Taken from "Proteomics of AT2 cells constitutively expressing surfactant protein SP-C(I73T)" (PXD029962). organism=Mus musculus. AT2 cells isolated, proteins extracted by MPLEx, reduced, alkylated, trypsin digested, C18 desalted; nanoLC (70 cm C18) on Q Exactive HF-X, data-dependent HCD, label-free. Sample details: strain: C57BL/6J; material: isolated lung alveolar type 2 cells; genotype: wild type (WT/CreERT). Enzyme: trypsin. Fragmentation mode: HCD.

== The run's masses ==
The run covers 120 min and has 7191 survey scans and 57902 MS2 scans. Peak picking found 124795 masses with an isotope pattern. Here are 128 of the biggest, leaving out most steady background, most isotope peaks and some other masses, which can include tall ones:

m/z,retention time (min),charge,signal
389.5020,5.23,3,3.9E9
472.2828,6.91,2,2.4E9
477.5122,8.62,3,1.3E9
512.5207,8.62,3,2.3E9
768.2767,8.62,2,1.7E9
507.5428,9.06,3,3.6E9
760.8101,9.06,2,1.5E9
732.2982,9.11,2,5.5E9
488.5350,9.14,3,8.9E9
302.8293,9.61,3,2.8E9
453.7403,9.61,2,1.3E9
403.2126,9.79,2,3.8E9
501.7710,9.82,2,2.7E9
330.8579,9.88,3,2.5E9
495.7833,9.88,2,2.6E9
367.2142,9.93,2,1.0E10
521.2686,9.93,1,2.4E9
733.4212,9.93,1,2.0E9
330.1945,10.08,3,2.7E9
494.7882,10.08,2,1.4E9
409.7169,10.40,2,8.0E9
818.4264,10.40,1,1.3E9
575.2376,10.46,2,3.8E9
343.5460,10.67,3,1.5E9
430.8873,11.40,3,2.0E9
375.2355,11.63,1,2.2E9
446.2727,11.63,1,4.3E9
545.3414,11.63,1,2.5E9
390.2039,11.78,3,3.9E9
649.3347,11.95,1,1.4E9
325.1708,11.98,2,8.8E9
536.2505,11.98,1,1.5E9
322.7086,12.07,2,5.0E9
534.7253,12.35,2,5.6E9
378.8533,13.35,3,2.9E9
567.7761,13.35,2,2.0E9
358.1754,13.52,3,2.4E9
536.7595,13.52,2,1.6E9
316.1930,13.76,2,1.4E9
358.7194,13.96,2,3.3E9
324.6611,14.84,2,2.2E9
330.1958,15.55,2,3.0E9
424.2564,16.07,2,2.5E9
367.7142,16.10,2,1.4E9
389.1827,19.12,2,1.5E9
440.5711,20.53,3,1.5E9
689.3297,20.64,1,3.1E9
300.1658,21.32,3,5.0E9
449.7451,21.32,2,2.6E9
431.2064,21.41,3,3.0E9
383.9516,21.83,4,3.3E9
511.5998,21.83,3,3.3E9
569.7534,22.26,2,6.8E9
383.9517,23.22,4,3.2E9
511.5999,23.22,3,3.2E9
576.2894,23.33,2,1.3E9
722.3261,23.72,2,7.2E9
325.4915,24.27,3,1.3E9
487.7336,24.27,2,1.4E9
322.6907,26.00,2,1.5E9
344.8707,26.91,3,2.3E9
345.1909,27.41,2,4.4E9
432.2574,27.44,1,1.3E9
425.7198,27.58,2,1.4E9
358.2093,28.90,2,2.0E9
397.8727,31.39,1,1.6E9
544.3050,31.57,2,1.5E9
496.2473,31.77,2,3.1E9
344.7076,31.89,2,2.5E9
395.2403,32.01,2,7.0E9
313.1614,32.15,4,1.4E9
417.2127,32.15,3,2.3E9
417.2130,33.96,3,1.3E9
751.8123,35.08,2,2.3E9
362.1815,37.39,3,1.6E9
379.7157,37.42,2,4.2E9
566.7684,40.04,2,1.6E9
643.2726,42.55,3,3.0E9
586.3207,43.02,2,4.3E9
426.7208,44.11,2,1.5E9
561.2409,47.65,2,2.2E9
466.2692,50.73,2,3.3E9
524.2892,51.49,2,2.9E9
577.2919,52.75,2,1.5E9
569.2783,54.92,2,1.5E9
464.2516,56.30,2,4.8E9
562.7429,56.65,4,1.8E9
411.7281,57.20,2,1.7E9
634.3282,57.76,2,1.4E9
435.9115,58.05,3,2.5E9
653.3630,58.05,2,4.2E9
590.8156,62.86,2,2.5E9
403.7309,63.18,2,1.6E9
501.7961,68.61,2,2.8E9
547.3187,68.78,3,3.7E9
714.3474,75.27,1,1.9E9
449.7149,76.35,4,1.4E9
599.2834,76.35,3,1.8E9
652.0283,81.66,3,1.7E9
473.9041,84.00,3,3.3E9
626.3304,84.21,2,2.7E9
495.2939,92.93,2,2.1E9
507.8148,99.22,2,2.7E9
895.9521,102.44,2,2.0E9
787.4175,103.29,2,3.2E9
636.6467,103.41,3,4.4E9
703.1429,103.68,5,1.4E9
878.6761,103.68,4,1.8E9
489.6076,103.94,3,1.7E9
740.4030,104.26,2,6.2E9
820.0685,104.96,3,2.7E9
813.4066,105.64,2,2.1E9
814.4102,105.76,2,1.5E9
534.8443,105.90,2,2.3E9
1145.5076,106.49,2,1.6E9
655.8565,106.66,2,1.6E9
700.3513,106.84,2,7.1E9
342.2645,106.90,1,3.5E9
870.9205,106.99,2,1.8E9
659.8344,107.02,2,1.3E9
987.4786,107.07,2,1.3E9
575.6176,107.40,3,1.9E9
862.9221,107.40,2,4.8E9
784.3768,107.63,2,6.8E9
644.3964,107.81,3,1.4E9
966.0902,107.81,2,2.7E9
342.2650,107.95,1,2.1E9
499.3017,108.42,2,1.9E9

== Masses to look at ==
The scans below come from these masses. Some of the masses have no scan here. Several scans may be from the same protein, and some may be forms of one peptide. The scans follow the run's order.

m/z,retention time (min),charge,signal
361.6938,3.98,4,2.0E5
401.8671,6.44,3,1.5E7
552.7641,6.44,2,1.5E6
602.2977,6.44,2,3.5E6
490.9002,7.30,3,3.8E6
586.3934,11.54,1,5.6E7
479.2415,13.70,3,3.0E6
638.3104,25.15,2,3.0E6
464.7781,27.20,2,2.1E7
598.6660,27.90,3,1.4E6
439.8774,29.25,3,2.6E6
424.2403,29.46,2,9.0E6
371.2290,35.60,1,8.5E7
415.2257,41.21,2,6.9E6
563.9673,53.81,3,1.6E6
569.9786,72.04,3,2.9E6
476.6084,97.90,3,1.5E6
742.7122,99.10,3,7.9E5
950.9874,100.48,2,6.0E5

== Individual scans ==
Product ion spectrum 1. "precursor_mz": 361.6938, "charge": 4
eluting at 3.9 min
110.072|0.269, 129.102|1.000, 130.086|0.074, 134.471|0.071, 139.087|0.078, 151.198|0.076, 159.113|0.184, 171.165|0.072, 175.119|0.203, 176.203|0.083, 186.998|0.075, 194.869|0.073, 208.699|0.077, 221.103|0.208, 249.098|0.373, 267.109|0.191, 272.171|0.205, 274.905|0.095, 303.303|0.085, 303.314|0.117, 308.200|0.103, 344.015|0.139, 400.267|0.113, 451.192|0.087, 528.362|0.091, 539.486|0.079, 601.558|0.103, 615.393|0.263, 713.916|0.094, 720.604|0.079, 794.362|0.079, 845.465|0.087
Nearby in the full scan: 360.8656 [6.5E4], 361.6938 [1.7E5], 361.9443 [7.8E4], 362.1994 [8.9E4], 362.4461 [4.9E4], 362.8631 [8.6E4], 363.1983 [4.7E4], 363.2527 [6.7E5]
Interpreted peaks:
m/z 175.119: y1
m/z 272.171: y2
m/z 400.267: y3
m/z 528.362: y4
m/z 615.393: y5
m/z 308.200: y5 2+
m/z 267.109: b2
m/z 249.098: b2-H2O
m/z 451.192: b4-H2O
m/z 110.072: immonium H
Suggested sequence: EHTTSSSVSKKPR
Confidence: firm, 99%
Source protein: Spliceosome-associated protein CWC15 homolog (Cwc15, Q9JHS9)

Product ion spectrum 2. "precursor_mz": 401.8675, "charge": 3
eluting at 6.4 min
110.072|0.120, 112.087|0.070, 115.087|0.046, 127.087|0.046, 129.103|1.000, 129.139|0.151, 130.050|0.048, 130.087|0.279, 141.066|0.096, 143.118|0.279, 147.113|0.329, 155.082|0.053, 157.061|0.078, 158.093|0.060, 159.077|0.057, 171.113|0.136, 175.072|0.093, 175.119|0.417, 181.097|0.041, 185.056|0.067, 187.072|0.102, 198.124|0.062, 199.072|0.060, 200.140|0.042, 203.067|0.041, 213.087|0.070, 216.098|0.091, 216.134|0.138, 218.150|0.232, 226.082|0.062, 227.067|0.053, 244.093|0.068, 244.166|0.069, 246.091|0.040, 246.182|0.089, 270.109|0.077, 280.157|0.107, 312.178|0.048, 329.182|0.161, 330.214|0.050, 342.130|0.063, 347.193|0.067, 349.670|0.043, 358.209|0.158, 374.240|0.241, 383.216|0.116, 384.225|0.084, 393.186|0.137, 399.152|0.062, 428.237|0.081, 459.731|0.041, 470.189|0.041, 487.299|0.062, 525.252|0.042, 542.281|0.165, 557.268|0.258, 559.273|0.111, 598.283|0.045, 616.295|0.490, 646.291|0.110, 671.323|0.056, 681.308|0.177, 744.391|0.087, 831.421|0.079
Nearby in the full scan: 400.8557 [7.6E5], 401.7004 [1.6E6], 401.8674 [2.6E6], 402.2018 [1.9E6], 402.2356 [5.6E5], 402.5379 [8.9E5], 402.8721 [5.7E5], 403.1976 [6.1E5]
Interpreted peaks:
m/z 147.113: y1
m/z 218.150: y2
m/z 347.193: y3
m/z 559.273: y5
m/z 616.295: y6
m/z 744.391: y7
m/z 831.421: y8
m/z 459.731: y9 2+
m/z 171.113: b2
m/z 129.103: y1-H2O
m/z 130.087: y1-NH3
m/z 200.140: y2-H2O
m/z 329.182: y3-H2O
m/z 598.283: y6-H2O
m/z 143.118: a2
m/z 270.109: int. GPD
m/z 342.130: int. PDE
m/z 399.152: int. GPDE
Suggested sequence: VADSSKGPDEAK
Confidence: firm, 99%
Source protein: Heterogeneous nuclear ribonucleoprotein Q (Syncrip, Q7TMK9)

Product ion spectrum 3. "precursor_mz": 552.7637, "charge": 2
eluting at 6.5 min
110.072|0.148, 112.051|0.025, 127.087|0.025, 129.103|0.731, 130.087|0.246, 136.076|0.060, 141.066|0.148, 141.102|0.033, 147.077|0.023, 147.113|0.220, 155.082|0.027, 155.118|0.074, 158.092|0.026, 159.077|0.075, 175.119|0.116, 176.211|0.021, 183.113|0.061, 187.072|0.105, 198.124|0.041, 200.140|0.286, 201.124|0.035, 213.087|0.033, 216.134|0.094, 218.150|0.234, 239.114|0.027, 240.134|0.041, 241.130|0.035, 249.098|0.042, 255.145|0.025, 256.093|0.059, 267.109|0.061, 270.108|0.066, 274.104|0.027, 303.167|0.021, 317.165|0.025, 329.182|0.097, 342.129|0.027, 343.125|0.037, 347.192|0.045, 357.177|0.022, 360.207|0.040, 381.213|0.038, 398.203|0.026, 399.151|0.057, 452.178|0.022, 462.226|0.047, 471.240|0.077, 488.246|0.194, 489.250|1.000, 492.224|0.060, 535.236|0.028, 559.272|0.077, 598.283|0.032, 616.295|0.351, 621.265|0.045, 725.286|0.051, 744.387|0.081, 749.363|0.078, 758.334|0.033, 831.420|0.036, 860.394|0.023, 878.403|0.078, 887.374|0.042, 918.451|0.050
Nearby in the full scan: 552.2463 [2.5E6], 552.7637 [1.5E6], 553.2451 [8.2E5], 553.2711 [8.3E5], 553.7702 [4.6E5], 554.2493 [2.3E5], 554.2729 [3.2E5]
Against scan 2, the neutral mass is about 99.07 Da lighter. The two peak together, so the shorter may have broken off the longer in the ion source. Shared peaks include scan 2's y1, y2, y3, y5, y6, y7 and y8.
Interpreted peaks:
m/z 147.113: y1
m/z 218.150: y2
m/z 347.192: y3
m/z 559.272: y5
m/z 616.295: y6
m/z 744.387: y7
m/z 831.420: y8
m/z 918.451: y9
m/z 187.072: b2
m/z 274.104: b3
m/z 758.334: b8
m/z 887.374: b9
m/z 129.103: y1-H2O
m/z 130.087: y1-NH3
m/z 200.140: y2-H2O
m/z 201.124: y2-NH3
m/z 329.182: y3-H2O
m/z 598.283: y6-H2O
m/z 256.093: b3-H2O
m/z 343.125: b4-H2O
m/z 159.077: a2
m/z 270.108: int. GPD
m/z 303.167: int. SSK
m/z 342.129: int. PDE
m/z 398.203: int. KGPD
m/z 399.151: int. GPDE
Suggested sequence: ADSSKGPDEAK
Confidence: firm, 99%
Source protein: Heterogeneous nuclear ribonucleoprotein Q (Syncrip, Q7TMK9)

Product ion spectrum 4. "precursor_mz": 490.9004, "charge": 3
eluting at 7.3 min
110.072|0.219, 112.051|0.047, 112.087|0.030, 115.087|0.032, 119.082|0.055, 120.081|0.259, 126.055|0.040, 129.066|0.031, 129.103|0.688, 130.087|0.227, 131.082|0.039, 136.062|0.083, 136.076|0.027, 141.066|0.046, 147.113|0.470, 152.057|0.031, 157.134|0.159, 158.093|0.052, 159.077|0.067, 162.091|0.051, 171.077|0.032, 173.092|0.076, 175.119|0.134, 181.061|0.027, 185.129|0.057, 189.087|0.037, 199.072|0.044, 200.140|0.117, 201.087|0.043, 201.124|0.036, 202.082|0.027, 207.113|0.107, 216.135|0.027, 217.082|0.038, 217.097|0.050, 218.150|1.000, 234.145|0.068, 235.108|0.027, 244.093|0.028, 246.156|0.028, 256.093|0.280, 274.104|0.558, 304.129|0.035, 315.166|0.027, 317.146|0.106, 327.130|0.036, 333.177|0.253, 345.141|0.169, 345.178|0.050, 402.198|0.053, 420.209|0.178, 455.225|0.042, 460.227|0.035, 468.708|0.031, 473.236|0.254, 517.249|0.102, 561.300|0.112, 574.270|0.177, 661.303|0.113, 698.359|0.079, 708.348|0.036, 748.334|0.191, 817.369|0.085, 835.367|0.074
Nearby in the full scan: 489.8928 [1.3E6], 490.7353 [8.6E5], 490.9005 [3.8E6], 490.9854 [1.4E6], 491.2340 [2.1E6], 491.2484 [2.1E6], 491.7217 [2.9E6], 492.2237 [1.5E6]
Interpreted peaks:
m/z 147.113: y1
m/z 234.145: y2
m/z 561.300: y5
m/z 698.359: y6
m/z 185.129: b2
m/z 129.103: y1-H2O
m/z 130.087: y1-NH3
m/z 216.135: y2-H2O
m/z 345.178: y3-NH3
m/z 173.092: y3-NH3 2+
m/z 473.236: y4-NH3
m/z 157.134: a2
m/z 110.072: immonium H
Suggested sequence: LAESENEHAQQSK
Confidence: good, 90%
Source protein: Tripartite motif-containing 12C (Trim12c, D3Z3L3)
Probable co-eluting peptide: FSSSGGGGGGGR (2+, m/z 491.72): y1 175.119, b2 235.108, y6 460.227, y7 517.249, y8 574.270, y9 661.303, y10 748.334, y11 835.367

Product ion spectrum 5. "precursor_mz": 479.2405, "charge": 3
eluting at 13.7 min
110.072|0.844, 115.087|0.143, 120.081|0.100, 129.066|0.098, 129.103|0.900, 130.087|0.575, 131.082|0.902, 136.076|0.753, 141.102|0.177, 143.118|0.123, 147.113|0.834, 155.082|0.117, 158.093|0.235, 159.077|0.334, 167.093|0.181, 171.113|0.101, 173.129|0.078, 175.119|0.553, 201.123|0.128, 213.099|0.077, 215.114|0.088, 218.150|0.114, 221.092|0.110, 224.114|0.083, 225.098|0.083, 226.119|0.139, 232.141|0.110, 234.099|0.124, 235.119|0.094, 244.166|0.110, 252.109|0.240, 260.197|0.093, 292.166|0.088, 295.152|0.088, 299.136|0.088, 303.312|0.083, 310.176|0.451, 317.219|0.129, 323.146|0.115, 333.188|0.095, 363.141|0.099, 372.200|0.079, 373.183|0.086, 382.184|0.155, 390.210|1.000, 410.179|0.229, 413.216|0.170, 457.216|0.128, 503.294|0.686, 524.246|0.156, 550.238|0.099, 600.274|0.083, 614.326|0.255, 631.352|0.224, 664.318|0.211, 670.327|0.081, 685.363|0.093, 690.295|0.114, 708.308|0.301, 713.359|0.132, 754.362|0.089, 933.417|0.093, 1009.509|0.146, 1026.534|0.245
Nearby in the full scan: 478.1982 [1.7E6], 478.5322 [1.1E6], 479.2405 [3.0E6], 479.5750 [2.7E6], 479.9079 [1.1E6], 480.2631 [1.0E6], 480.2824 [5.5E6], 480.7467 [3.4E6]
Interpreted peaks:
m/z 175.119: y1
m/z 232.141: y2
m/z 333.188: y3
m/z 390.210: y4
m/z 503.294: y5
m/z 631.352: y6
m/z 1026.534: y11
m/z 159.077: b2
m/z 410.179: b5
m/z 708.308: b9
m/z 933.417: b11
m/z 158.093: y1-NH3
m/z 215.114: y2-NH3
m/z 372.200: y4-H2O
m/z 373.183: y4-NH3
m/z 614.326: y6-NH3
m/z 1009.509: y11-NH3
m/z 690.295: b9-H2O
m/z 131.082: a2
m/z 382.184: a5
m/z 129.066: int. AG
m/z 143.118: int. LG-CO
m/z 155.082: int. PG
m/z 171.113: int. LG
m/z 226.119: int. PQ
m/z 235.119: int. HP
m/z 252.109: int. GGH
m/z 299.136: int. PGSG
m/z 323.146: int. AGGH
m/z 524.246: int. PGSGPQ
m/z 110.072: immonium H
Suggested sequence: SAGGHPGSGPQLGTGR
Confidence: firm, 99%
Source protein: PDZ domain-containing protein GIPC1 (Gipc1, Q9Z0G0)

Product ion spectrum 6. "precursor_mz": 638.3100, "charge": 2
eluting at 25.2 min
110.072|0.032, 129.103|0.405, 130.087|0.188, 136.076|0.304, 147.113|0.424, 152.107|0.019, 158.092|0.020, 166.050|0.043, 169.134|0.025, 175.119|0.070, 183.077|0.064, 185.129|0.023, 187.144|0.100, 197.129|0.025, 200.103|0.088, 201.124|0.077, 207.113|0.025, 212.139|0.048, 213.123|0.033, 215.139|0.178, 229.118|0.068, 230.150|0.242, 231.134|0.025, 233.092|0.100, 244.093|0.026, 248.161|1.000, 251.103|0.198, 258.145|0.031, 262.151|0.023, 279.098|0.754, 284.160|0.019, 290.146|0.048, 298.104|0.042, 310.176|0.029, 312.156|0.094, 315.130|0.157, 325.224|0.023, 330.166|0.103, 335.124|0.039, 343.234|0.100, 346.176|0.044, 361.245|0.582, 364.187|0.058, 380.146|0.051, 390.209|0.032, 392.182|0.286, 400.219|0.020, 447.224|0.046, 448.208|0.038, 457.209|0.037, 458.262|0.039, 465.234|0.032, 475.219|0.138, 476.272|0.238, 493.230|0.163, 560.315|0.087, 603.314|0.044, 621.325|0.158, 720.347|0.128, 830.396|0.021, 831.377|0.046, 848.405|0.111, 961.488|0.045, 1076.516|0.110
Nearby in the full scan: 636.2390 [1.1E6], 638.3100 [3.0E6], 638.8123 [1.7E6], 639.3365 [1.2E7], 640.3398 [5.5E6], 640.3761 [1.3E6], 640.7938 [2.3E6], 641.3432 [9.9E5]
Interpreted peaks:
m/z 175.119: y1
m/z 262.151: y2
m/z 390.209: y3
m/z 560.315: y5
m/z 720.347: y6
m/z 848.405: y7
m/z 961.488: y8
m/z 1076.516: y9
m/z 200.103: b2
m/z 315.130: b3
m/z 158.092: y1-NH3
m/z 830.396: y7-H2O
m/z 831.377: y7-NH3
m/z 183.077: b2-NH3
m/z 298.104: b3-NH3
Suggested sequence: AQDIQC[+57.0215]GLQSR
Confidence: good, 90%
Source protein: NudC domain-containing protein 2 (Nudcd2, Q9CQ48)

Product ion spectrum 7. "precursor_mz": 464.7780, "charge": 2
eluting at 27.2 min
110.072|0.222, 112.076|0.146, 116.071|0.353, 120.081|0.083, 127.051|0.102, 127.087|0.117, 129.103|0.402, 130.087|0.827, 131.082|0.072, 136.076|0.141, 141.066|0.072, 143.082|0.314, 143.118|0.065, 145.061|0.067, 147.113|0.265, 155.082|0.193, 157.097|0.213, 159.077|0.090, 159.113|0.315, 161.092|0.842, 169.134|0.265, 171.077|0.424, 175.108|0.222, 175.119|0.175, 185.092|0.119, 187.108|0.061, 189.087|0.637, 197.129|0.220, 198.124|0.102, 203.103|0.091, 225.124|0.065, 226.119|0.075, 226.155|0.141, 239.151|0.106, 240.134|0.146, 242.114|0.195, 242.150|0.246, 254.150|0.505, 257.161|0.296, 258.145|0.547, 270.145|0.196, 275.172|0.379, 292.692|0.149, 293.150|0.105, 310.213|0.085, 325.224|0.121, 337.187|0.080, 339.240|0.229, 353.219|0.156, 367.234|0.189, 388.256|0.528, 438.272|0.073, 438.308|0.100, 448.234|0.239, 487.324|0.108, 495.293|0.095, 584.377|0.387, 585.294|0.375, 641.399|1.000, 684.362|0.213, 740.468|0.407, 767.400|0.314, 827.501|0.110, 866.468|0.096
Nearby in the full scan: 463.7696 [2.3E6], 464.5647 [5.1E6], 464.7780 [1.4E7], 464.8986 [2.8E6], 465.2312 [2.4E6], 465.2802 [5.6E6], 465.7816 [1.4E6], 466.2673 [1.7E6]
Interpreted peaks:
m/z 147.113: y1
m/z 275.172: y2
m/z 388.256: y3
m/z 487.324: y4
m/z 584.377: y5
m/z 292.692: y5 2+
m/z 641.399: y6
m/z 740.468: y7
m/z 827.501: y8
m/z 189.087: b2
m/z 129.103: y1-H2O
m/z 130.087: y1-NH3
m/z 257.161: y2-H2O
m/z 258.145: y2-NH3
m/z 171.077: b2-H2O
m/z 270.145: b3-H2O
m/z 161.092: a2
m/z 127.087: int. GP-CO
m/z 155.082: int. GP
m/z 157.097: int. VG
m/z 159.113: int. SV-CO
m/z 169.134: int. PV-CO
m/z 187.108: int. SV
m/z 197.129: int. PV
m/z 242.150: int. IQ
m/z 254.150: int. VGP
m/z 310.213: int. PVI
m/z 353.219: int. VGPV
m/z 367.234: int. GPVI
m/z 438.272: int. PVIQ
Suggested sequence: TSVGPVIQK
Confidence: firm, 99%
Source protein: NADPH-dependent 3-demethoxyubiquinone 3-hydroxylase, mitochondrial (Coq7, P97478)

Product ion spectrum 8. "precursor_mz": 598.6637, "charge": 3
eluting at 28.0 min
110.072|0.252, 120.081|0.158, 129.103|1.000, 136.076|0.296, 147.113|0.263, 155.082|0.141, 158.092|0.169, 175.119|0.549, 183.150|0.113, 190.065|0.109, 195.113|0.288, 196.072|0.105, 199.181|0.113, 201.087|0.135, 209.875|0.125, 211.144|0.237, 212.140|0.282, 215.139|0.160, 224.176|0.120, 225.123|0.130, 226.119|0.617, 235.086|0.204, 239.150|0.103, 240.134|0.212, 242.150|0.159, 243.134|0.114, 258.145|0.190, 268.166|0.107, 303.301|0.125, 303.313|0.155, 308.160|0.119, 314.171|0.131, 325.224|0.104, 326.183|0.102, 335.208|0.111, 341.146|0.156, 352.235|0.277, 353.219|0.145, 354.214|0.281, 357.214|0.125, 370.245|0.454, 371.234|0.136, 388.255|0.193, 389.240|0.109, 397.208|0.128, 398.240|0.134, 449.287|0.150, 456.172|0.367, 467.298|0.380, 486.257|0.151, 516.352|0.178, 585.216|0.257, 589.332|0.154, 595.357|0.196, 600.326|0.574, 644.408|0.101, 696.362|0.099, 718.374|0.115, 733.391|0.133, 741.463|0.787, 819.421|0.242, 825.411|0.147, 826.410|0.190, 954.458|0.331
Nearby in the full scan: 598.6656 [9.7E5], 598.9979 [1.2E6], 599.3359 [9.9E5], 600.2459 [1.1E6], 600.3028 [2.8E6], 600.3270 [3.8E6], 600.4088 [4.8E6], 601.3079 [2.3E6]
Interpreted peaks:
m/z 147.113: y1
m/z 388.255: y3
m/z 516.352: y4
m/z 644.408: y5
m/z 741.463: y6
m/z 371.234: y6 2+
m/z 370.245: b3
m/z 467.298: b4
m/z 595.357: b5
m/z 825.411: b7
m/z 954.458: b8
m/z 129.103: y1-H2O
m/z 258.145: y2-NH3
m/z 224.176: b2-H2O
m/z 352.235: b3-H2O
m/z 353.219: b3-NH3
m/z 449.287: b4-H2O
m/z 341.146: int. PQD
m/z 354.214: int. PQK
m/z 456.172: int. PQDD
m/z 585.216: int. PQDDE
Suggested sequence: KLQPQDDEVPQKLQK
Confidence: firm, 99%
Source protein: mRNA cap guanine-N(7) methyltransferase (Rnmt, Q9D0L8)

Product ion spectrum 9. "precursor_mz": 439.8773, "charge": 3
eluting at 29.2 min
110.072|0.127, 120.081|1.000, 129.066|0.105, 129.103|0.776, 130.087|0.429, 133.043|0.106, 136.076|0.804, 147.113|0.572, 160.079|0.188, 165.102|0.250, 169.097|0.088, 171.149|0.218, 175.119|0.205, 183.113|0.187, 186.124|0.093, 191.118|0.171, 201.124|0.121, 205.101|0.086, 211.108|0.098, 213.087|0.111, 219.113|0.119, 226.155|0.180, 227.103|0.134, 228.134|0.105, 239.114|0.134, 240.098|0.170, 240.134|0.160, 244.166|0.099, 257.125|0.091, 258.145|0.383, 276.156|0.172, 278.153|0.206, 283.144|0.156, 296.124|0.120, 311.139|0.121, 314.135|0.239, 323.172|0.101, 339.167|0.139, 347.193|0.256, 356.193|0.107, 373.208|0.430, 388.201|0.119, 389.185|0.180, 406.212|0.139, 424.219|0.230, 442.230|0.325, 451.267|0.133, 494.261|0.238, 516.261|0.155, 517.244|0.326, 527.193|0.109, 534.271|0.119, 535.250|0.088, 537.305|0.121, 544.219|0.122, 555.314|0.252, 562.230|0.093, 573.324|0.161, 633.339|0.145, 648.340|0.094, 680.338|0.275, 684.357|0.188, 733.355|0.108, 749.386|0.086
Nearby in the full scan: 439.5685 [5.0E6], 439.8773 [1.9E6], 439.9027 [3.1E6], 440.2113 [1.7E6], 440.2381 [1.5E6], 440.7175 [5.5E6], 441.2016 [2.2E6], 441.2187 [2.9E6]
Interpreted peaks:
m/z 147.113: y1
m/z 276.156: y2
m/z 347.193: y3
m/z 494.261: y4
m/z 562.230: b4
m/z 129.103: y1-H2O
m/z 130.087: y1-NH3
m/z 258.145: y2-H2O
m/z 544.219: b4-H2O
m/z 133.043: a1
m/z 120.081: immonium F
m/z 136.076: immonium Y
Suggested sequence: C[+57.0215]DK[+57.0215]TVYFAEK
Confidence: tentative, 50%
Lower-ranked matches: [+57.0215]-C[+57.0215]DKTVYFAEK (speculative, 20%)
Localization is not certain.
Source protein: Cysteine-rich protein 2 (Crip2, Q9DCT8), if the peptide is right

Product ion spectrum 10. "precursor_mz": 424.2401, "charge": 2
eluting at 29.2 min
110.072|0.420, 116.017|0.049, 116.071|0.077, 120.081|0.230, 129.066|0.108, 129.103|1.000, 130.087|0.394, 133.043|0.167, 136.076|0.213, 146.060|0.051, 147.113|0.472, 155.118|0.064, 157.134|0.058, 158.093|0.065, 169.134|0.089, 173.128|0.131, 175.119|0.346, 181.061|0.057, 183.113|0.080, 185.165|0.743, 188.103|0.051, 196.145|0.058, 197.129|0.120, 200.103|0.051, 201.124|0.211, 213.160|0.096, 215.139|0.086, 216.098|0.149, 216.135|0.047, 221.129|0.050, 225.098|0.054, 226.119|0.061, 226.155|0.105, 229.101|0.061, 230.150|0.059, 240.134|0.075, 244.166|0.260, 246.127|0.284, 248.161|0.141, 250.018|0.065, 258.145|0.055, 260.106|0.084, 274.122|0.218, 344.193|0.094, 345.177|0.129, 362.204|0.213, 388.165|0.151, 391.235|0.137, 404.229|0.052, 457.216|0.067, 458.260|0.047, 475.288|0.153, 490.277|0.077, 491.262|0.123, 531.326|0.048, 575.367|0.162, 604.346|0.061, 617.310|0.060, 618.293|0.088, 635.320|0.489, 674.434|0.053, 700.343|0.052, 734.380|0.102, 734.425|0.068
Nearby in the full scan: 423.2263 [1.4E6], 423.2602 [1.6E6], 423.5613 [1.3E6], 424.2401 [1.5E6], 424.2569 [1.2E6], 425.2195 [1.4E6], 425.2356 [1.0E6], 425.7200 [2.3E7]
Interpreted peaks:
m/z 147.113: y1
m/z 248.161: y2
m/z 362.204: y3
m/z 475.288: y4
m/z 635.320: y5
m/z 734.380: y6
m/z 213.160: b2
m/z 129.103: y1-H2O
m/z 130.087: y1-NH3
m/z 230.150: y2-H2O
m/z 344.193: y3-H2O
m/z 345.177: y3-NH3
m/z 458.260: y4-NH3
m/z 617.310: y5-H2O
m/z 618.293: y5-NH3
m/z 185.165: a2
m/z 388.165: int. C[+57.0215]LN
m/z 133.043: immonium C(cam)
Suggested sequence: LVC[+57.0215]LNTK
Confidence: firm, 99%
Source protein: Prostaglandin G/H synthase 1 (Ptgs1, P22437)

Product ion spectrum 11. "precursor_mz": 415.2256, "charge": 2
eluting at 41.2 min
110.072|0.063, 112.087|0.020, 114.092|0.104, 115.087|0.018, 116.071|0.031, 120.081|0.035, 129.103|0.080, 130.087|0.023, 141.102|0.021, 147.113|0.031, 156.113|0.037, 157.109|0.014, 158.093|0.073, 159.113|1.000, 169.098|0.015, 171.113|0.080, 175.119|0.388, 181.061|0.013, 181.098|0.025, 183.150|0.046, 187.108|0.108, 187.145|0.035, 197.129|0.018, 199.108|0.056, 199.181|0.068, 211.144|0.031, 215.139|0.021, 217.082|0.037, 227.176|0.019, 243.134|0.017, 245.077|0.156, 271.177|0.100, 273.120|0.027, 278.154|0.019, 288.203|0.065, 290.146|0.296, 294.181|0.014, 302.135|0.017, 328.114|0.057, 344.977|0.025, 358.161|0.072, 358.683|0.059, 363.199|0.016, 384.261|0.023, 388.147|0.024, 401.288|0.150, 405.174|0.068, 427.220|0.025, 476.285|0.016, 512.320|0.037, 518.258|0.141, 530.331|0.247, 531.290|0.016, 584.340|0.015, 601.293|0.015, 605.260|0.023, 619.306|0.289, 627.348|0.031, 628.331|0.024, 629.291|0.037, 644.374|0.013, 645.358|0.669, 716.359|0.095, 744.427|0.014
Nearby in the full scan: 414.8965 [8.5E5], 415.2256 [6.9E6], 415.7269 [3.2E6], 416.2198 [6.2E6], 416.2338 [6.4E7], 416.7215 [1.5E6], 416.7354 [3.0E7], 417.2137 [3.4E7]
Interpreted peaks:
m/z 175.119: y1
m/z 290.146: y2
m/z 405.174: y3
m/z 518.258: y4
m/z 619.306: y5
m/z 716.359: y6
m/z 358.683: y6 2+
m/z 211.144: b2
m/z 157.109: y1-H2O
m/z 158.093: y1-NH3
m/z 273.120: y2-NH3
m/z 388.147: y3-NH3
m/z 601.293: y5-H2O
m/z 294.181: b3-H2O
m/z 183.150: a2
m/z 427.220: int. PTLD
m/z 112.087: immonium R-NH3
Suggested sequence: LPTLDDR
Confidence: firm, 99%
Source protein: Cytochrome P450 2B10 (Cyp2b10, P12791) (or a close relative)

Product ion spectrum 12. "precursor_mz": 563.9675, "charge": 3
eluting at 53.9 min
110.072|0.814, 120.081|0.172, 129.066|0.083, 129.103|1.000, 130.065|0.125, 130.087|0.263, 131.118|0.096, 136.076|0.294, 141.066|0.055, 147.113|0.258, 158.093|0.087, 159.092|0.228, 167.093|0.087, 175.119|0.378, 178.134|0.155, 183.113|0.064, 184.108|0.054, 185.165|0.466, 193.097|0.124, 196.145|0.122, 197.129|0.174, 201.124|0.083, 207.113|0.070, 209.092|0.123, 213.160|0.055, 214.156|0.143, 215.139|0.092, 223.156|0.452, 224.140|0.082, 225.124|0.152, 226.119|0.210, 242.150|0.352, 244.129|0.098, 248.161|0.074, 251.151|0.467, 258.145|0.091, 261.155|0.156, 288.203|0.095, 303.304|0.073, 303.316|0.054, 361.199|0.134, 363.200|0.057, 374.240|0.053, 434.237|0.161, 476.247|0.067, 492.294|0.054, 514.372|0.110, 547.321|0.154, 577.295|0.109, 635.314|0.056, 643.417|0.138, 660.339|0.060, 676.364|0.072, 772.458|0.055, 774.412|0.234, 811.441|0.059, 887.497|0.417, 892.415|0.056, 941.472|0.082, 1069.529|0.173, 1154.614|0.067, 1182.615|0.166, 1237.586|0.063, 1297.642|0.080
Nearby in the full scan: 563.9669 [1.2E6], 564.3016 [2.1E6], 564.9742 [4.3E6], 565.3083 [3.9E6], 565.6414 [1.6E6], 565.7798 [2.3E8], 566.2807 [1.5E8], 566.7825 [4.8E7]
Interpreted peaks:
m/z 147.113: y1
m/z 248.161: y2
m/z 434.237: y3
m/z 635.314: y5
m/z 892.415: y7
m/z 213.160: b2
m/z 129.103: y1-H2O
m/z 130.087: y1-NH3
m/z 185.165: a2
m/z 159.092: immonium W
Suggested sequence: VIQLTDKEQSNWTK
Confidence: good, 90%
Source protein: 5'-3' exoribonuclease 1 (Xrn1, P97789)

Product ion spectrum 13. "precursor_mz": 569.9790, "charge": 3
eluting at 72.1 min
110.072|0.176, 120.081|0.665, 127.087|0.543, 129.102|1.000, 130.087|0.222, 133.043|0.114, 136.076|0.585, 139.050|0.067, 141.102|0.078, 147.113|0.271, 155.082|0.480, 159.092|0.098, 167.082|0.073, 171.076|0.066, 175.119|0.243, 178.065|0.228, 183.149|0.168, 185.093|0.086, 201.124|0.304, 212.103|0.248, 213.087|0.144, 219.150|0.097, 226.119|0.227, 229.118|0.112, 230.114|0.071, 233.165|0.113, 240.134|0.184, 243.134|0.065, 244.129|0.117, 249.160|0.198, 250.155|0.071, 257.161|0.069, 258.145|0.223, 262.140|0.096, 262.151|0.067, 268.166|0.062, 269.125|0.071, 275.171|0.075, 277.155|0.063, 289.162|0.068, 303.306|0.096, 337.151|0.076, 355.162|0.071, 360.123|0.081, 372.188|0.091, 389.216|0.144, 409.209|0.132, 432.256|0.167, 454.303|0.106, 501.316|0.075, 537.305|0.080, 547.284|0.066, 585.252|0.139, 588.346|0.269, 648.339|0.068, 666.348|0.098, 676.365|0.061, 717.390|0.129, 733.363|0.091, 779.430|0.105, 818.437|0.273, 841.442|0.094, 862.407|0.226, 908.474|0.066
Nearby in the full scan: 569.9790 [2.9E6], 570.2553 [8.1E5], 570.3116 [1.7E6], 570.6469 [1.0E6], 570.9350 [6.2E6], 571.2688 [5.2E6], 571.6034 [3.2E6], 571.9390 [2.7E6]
Interpreted peaks:
m/z 147.113: y1
m/z 275.171: y2
m/z 389.216: y3
m/z 155.082: b2
m/z 268.166: b3
m/z 129.102: y1-H2O
m/z 130.087: y1-NH3
m/z 257.161: y2-H2O
m/z 258.145: y2-NH3
m/z 372.188: y3-NH3
m/z 841.442: y7-NH3
m/z 250.155: b3-H2O
m/z 127.087: a2
m/z 269.125: int. GPN
m/z 159.092: immonium W
Suggested sequence: GPLGPNWKQELVNQK
Confidence: good, 90%
Source protein: Phosphatidylinositol transfer protein alpha isoform (Pitpna, P53810)
Probable co-eluting peptide: C[+57.0215]C[+57.0215]TESLVNR (2+, m/z 569.75): y1 175.119, y2 289.162, y4 501.316, y5 588.346, y6 717.390, y7 818.437

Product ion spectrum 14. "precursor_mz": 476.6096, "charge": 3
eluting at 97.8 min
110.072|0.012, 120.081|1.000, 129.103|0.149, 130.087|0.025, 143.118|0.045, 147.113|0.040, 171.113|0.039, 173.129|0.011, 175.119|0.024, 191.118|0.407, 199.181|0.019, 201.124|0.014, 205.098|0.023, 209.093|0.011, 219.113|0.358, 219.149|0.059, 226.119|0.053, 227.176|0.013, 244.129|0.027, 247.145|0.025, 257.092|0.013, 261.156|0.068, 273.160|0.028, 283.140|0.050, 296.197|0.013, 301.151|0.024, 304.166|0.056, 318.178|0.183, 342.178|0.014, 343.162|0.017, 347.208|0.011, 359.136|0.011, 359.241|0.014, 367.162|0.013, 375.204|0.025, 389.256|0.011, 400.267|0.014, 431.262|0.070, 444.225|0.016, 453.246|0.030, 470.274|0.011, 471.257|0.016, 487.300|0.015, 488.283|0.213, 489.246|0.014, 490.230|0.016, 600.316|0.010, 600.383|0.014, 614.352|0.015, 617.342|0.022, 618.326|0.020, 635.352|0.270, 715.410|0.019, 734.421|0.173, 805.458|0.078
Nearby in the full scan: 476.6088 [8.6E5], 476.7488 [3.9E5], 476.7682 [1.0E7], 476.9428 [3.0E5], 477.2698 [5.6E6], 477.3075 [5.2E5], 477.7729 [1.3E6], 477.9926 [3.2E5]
Interpreted peaks: no ion series assigned
Suggested sequence: unknown
A peptide near this m/z would explain some peaks: FAVFGLGNK (2+, m/z 476.77): y1 147.113, b2 219.113, y2 261.156, y3 318.178, y4 431.262, y5 488.283, b6 635.352, y7 734.421, y8 805.458

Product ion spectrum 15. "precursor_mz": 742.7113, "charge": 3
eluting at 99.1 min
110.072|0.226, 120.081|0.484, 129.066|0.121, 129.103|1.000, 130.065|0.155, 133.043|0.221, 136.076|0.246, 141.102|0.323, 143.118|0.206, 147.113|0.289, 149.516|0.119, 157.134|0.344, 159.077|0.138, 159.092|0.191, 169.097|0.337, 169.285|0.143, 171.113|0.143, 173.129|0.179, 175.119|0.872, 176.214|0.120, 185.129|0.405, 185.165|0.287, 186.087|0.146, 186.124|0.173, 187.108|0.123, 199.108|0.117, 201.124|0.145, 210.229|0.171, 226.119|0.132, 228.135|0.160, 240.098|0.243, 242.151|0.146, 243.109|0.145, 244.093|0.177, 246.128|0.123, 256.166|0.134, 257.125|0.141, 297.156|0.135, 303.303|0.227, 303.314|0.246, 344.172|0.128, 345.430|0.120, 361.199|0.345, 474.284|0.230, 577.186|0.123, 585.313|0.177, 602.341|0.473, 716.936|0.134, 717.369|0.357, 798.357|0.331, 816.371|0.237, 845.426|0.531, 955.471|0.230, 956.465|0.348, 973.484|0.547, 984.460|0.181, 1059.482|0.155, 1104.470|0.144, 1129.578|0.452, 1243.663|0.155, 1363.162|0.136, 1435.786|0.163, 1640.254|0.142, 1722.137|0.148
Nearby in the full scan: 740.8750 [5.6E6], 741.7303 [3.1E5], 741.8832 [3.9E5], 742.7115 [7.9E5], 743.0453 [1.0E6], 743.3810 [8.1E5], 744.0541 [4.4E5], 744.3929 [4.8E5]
Interpreted peaks:
m/z 175.119: y1
m/z 361.199: y2
m/z 474.284: y3
m/z 602.341: y4
m/z 717.369: y5
m/z 845.426: y6
m/z 973.484: y7
m/z 1129.578: y9
m/z 185.129: b2
m/z 256.166: b3
m/z 816.371: b9
m/z 984.460: b11
m/z 344.172: y2-NH3
m/z 585.313: y4-NH3
m/z 955.471: y7-H2O
m/z 956.465: y7-NH3
m/z 798.357: b9-H2O
m/z 157.134: a2
m/z 129.066: int. AG
m/z 141.102: int. PA-CO
m/z 143.118: int. LG-CO
m/z 159.077: int. GT
m/z 169.097: int. PA
m/z 171.113: int. LG
m/z 186.087: int. QG
m/z 199.108: int. TP
m/z 228.135: int. VQ
m/z 242.151: int. QL
m/z 244.093: int. QD
m/z 257.125: int. QQ
m/z 133.043: immonium C(cam)
m/z 159.092: immonium W
Suggested sequence: ALAGGC[+57.0215]QGTPALGVQQDQLWR
Confidence: firm, 99%
Source protein: Ciliary microtubule inner protein 5 (Cimip5, A0A087WQY2)

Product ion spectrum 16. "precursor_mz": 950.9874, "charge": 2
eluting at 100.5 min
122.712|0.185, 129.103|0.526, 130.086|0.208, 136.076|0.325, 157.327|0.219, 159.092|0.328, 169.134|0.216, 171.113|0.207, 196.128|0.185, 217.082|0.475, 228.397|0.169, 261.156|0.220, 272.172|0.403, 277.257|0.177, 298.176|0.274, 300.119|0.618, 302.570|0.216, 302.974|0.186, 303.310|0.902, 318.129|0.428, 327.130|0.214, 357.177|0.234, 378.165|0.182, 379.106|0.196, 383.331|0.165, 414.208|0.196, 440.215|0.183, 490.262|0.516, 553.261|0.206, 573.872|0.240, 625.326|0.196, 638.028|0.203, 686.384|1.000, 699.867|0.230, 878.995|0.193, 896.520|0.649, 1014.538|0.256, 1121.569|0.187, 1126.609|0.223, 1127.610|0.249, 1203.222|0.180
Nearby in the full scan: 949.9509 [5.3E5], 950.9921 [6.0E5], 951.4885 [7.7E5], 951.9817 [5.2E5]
Interpreted peaks:
m/z 261.156: y2
m/z 490.262: y4
m/z 686.384: y6
m/z 896.520: y8
m/z 1126.609: y10
m/z 217.082: b2
m/z 318.129: b3
m/z 129.103: y1-H2O
m/z 130.086: y1-NH3
m/z 300.119: b3-H2O
m/z 298.176: int. PVT
m/z 159.092: immonium W
m/z 1127.610: y10 M+1
Suggested sequence: SETLGTWTEPLPVTQNK
Confidence: good, 90%
Source protein: PDZ domain-containing protein MAGIX (Magix, Q4KL35)

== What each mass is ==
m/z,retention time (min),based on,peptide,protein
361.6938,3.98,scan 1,EHTTSSSVSKKPR,Cwc15
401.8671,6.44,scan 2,VADSSKGPDEAK,Syncrip
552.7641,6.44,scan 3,ADSSKGPDEAK,Syncrip
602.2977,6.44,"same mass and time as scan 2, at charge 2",VADSSKGPDEAK,Syncrip
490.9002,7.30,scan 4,LAESENEHAQQSK,Trim12c
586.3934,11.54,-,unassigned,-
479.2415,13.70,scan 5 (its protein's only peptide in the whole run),SAGGHPGSGPQLGTGR,Gipc1 (rests on one peptide)
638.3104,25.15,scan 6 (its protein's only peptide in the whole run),AQDIQC[+57.0215]GLQSR,Nudcd2 (rests on one peptide)
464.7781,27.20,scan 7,TSVGPVIQK,Coq7
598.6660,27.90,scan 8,KLQPQDDEVPQKLQK,Rnmt
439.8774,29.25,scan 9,C[+57.0215]DK[+57.0215]TVYFAEK (uncertain),"Crip2, if the peptide is right"
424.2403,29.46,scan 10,LVC[+57.0215]LNTK,Ptgs1
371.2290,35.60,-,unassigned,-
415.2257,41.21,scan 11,LPTLDDR,Cyp2b10 (or a close relative)
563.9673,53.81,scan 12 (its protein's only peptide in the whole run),VIQLTDKEQSNWTK,Xrn1 (rests on one peptide)
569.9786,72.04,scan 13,GPLGPNWKQELVNQK,Pitpna
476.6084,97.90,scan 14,unassigned,-
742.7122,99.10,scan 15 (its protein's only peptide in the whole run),ALAGGC[+57.0215]QGTPALGVQQDQLWR,Cimip5 (rests on one peptide)
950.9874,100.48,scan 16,SETLGTWTEPLPVTQNK,Magix

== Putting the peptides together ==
- Scans 2 and 3: 2 peptides of Heterogeneous nuclear ribonucleoprotein Q (Syncrip, Q7TMK9). These scans cover residues 112-123 of its 623 residues.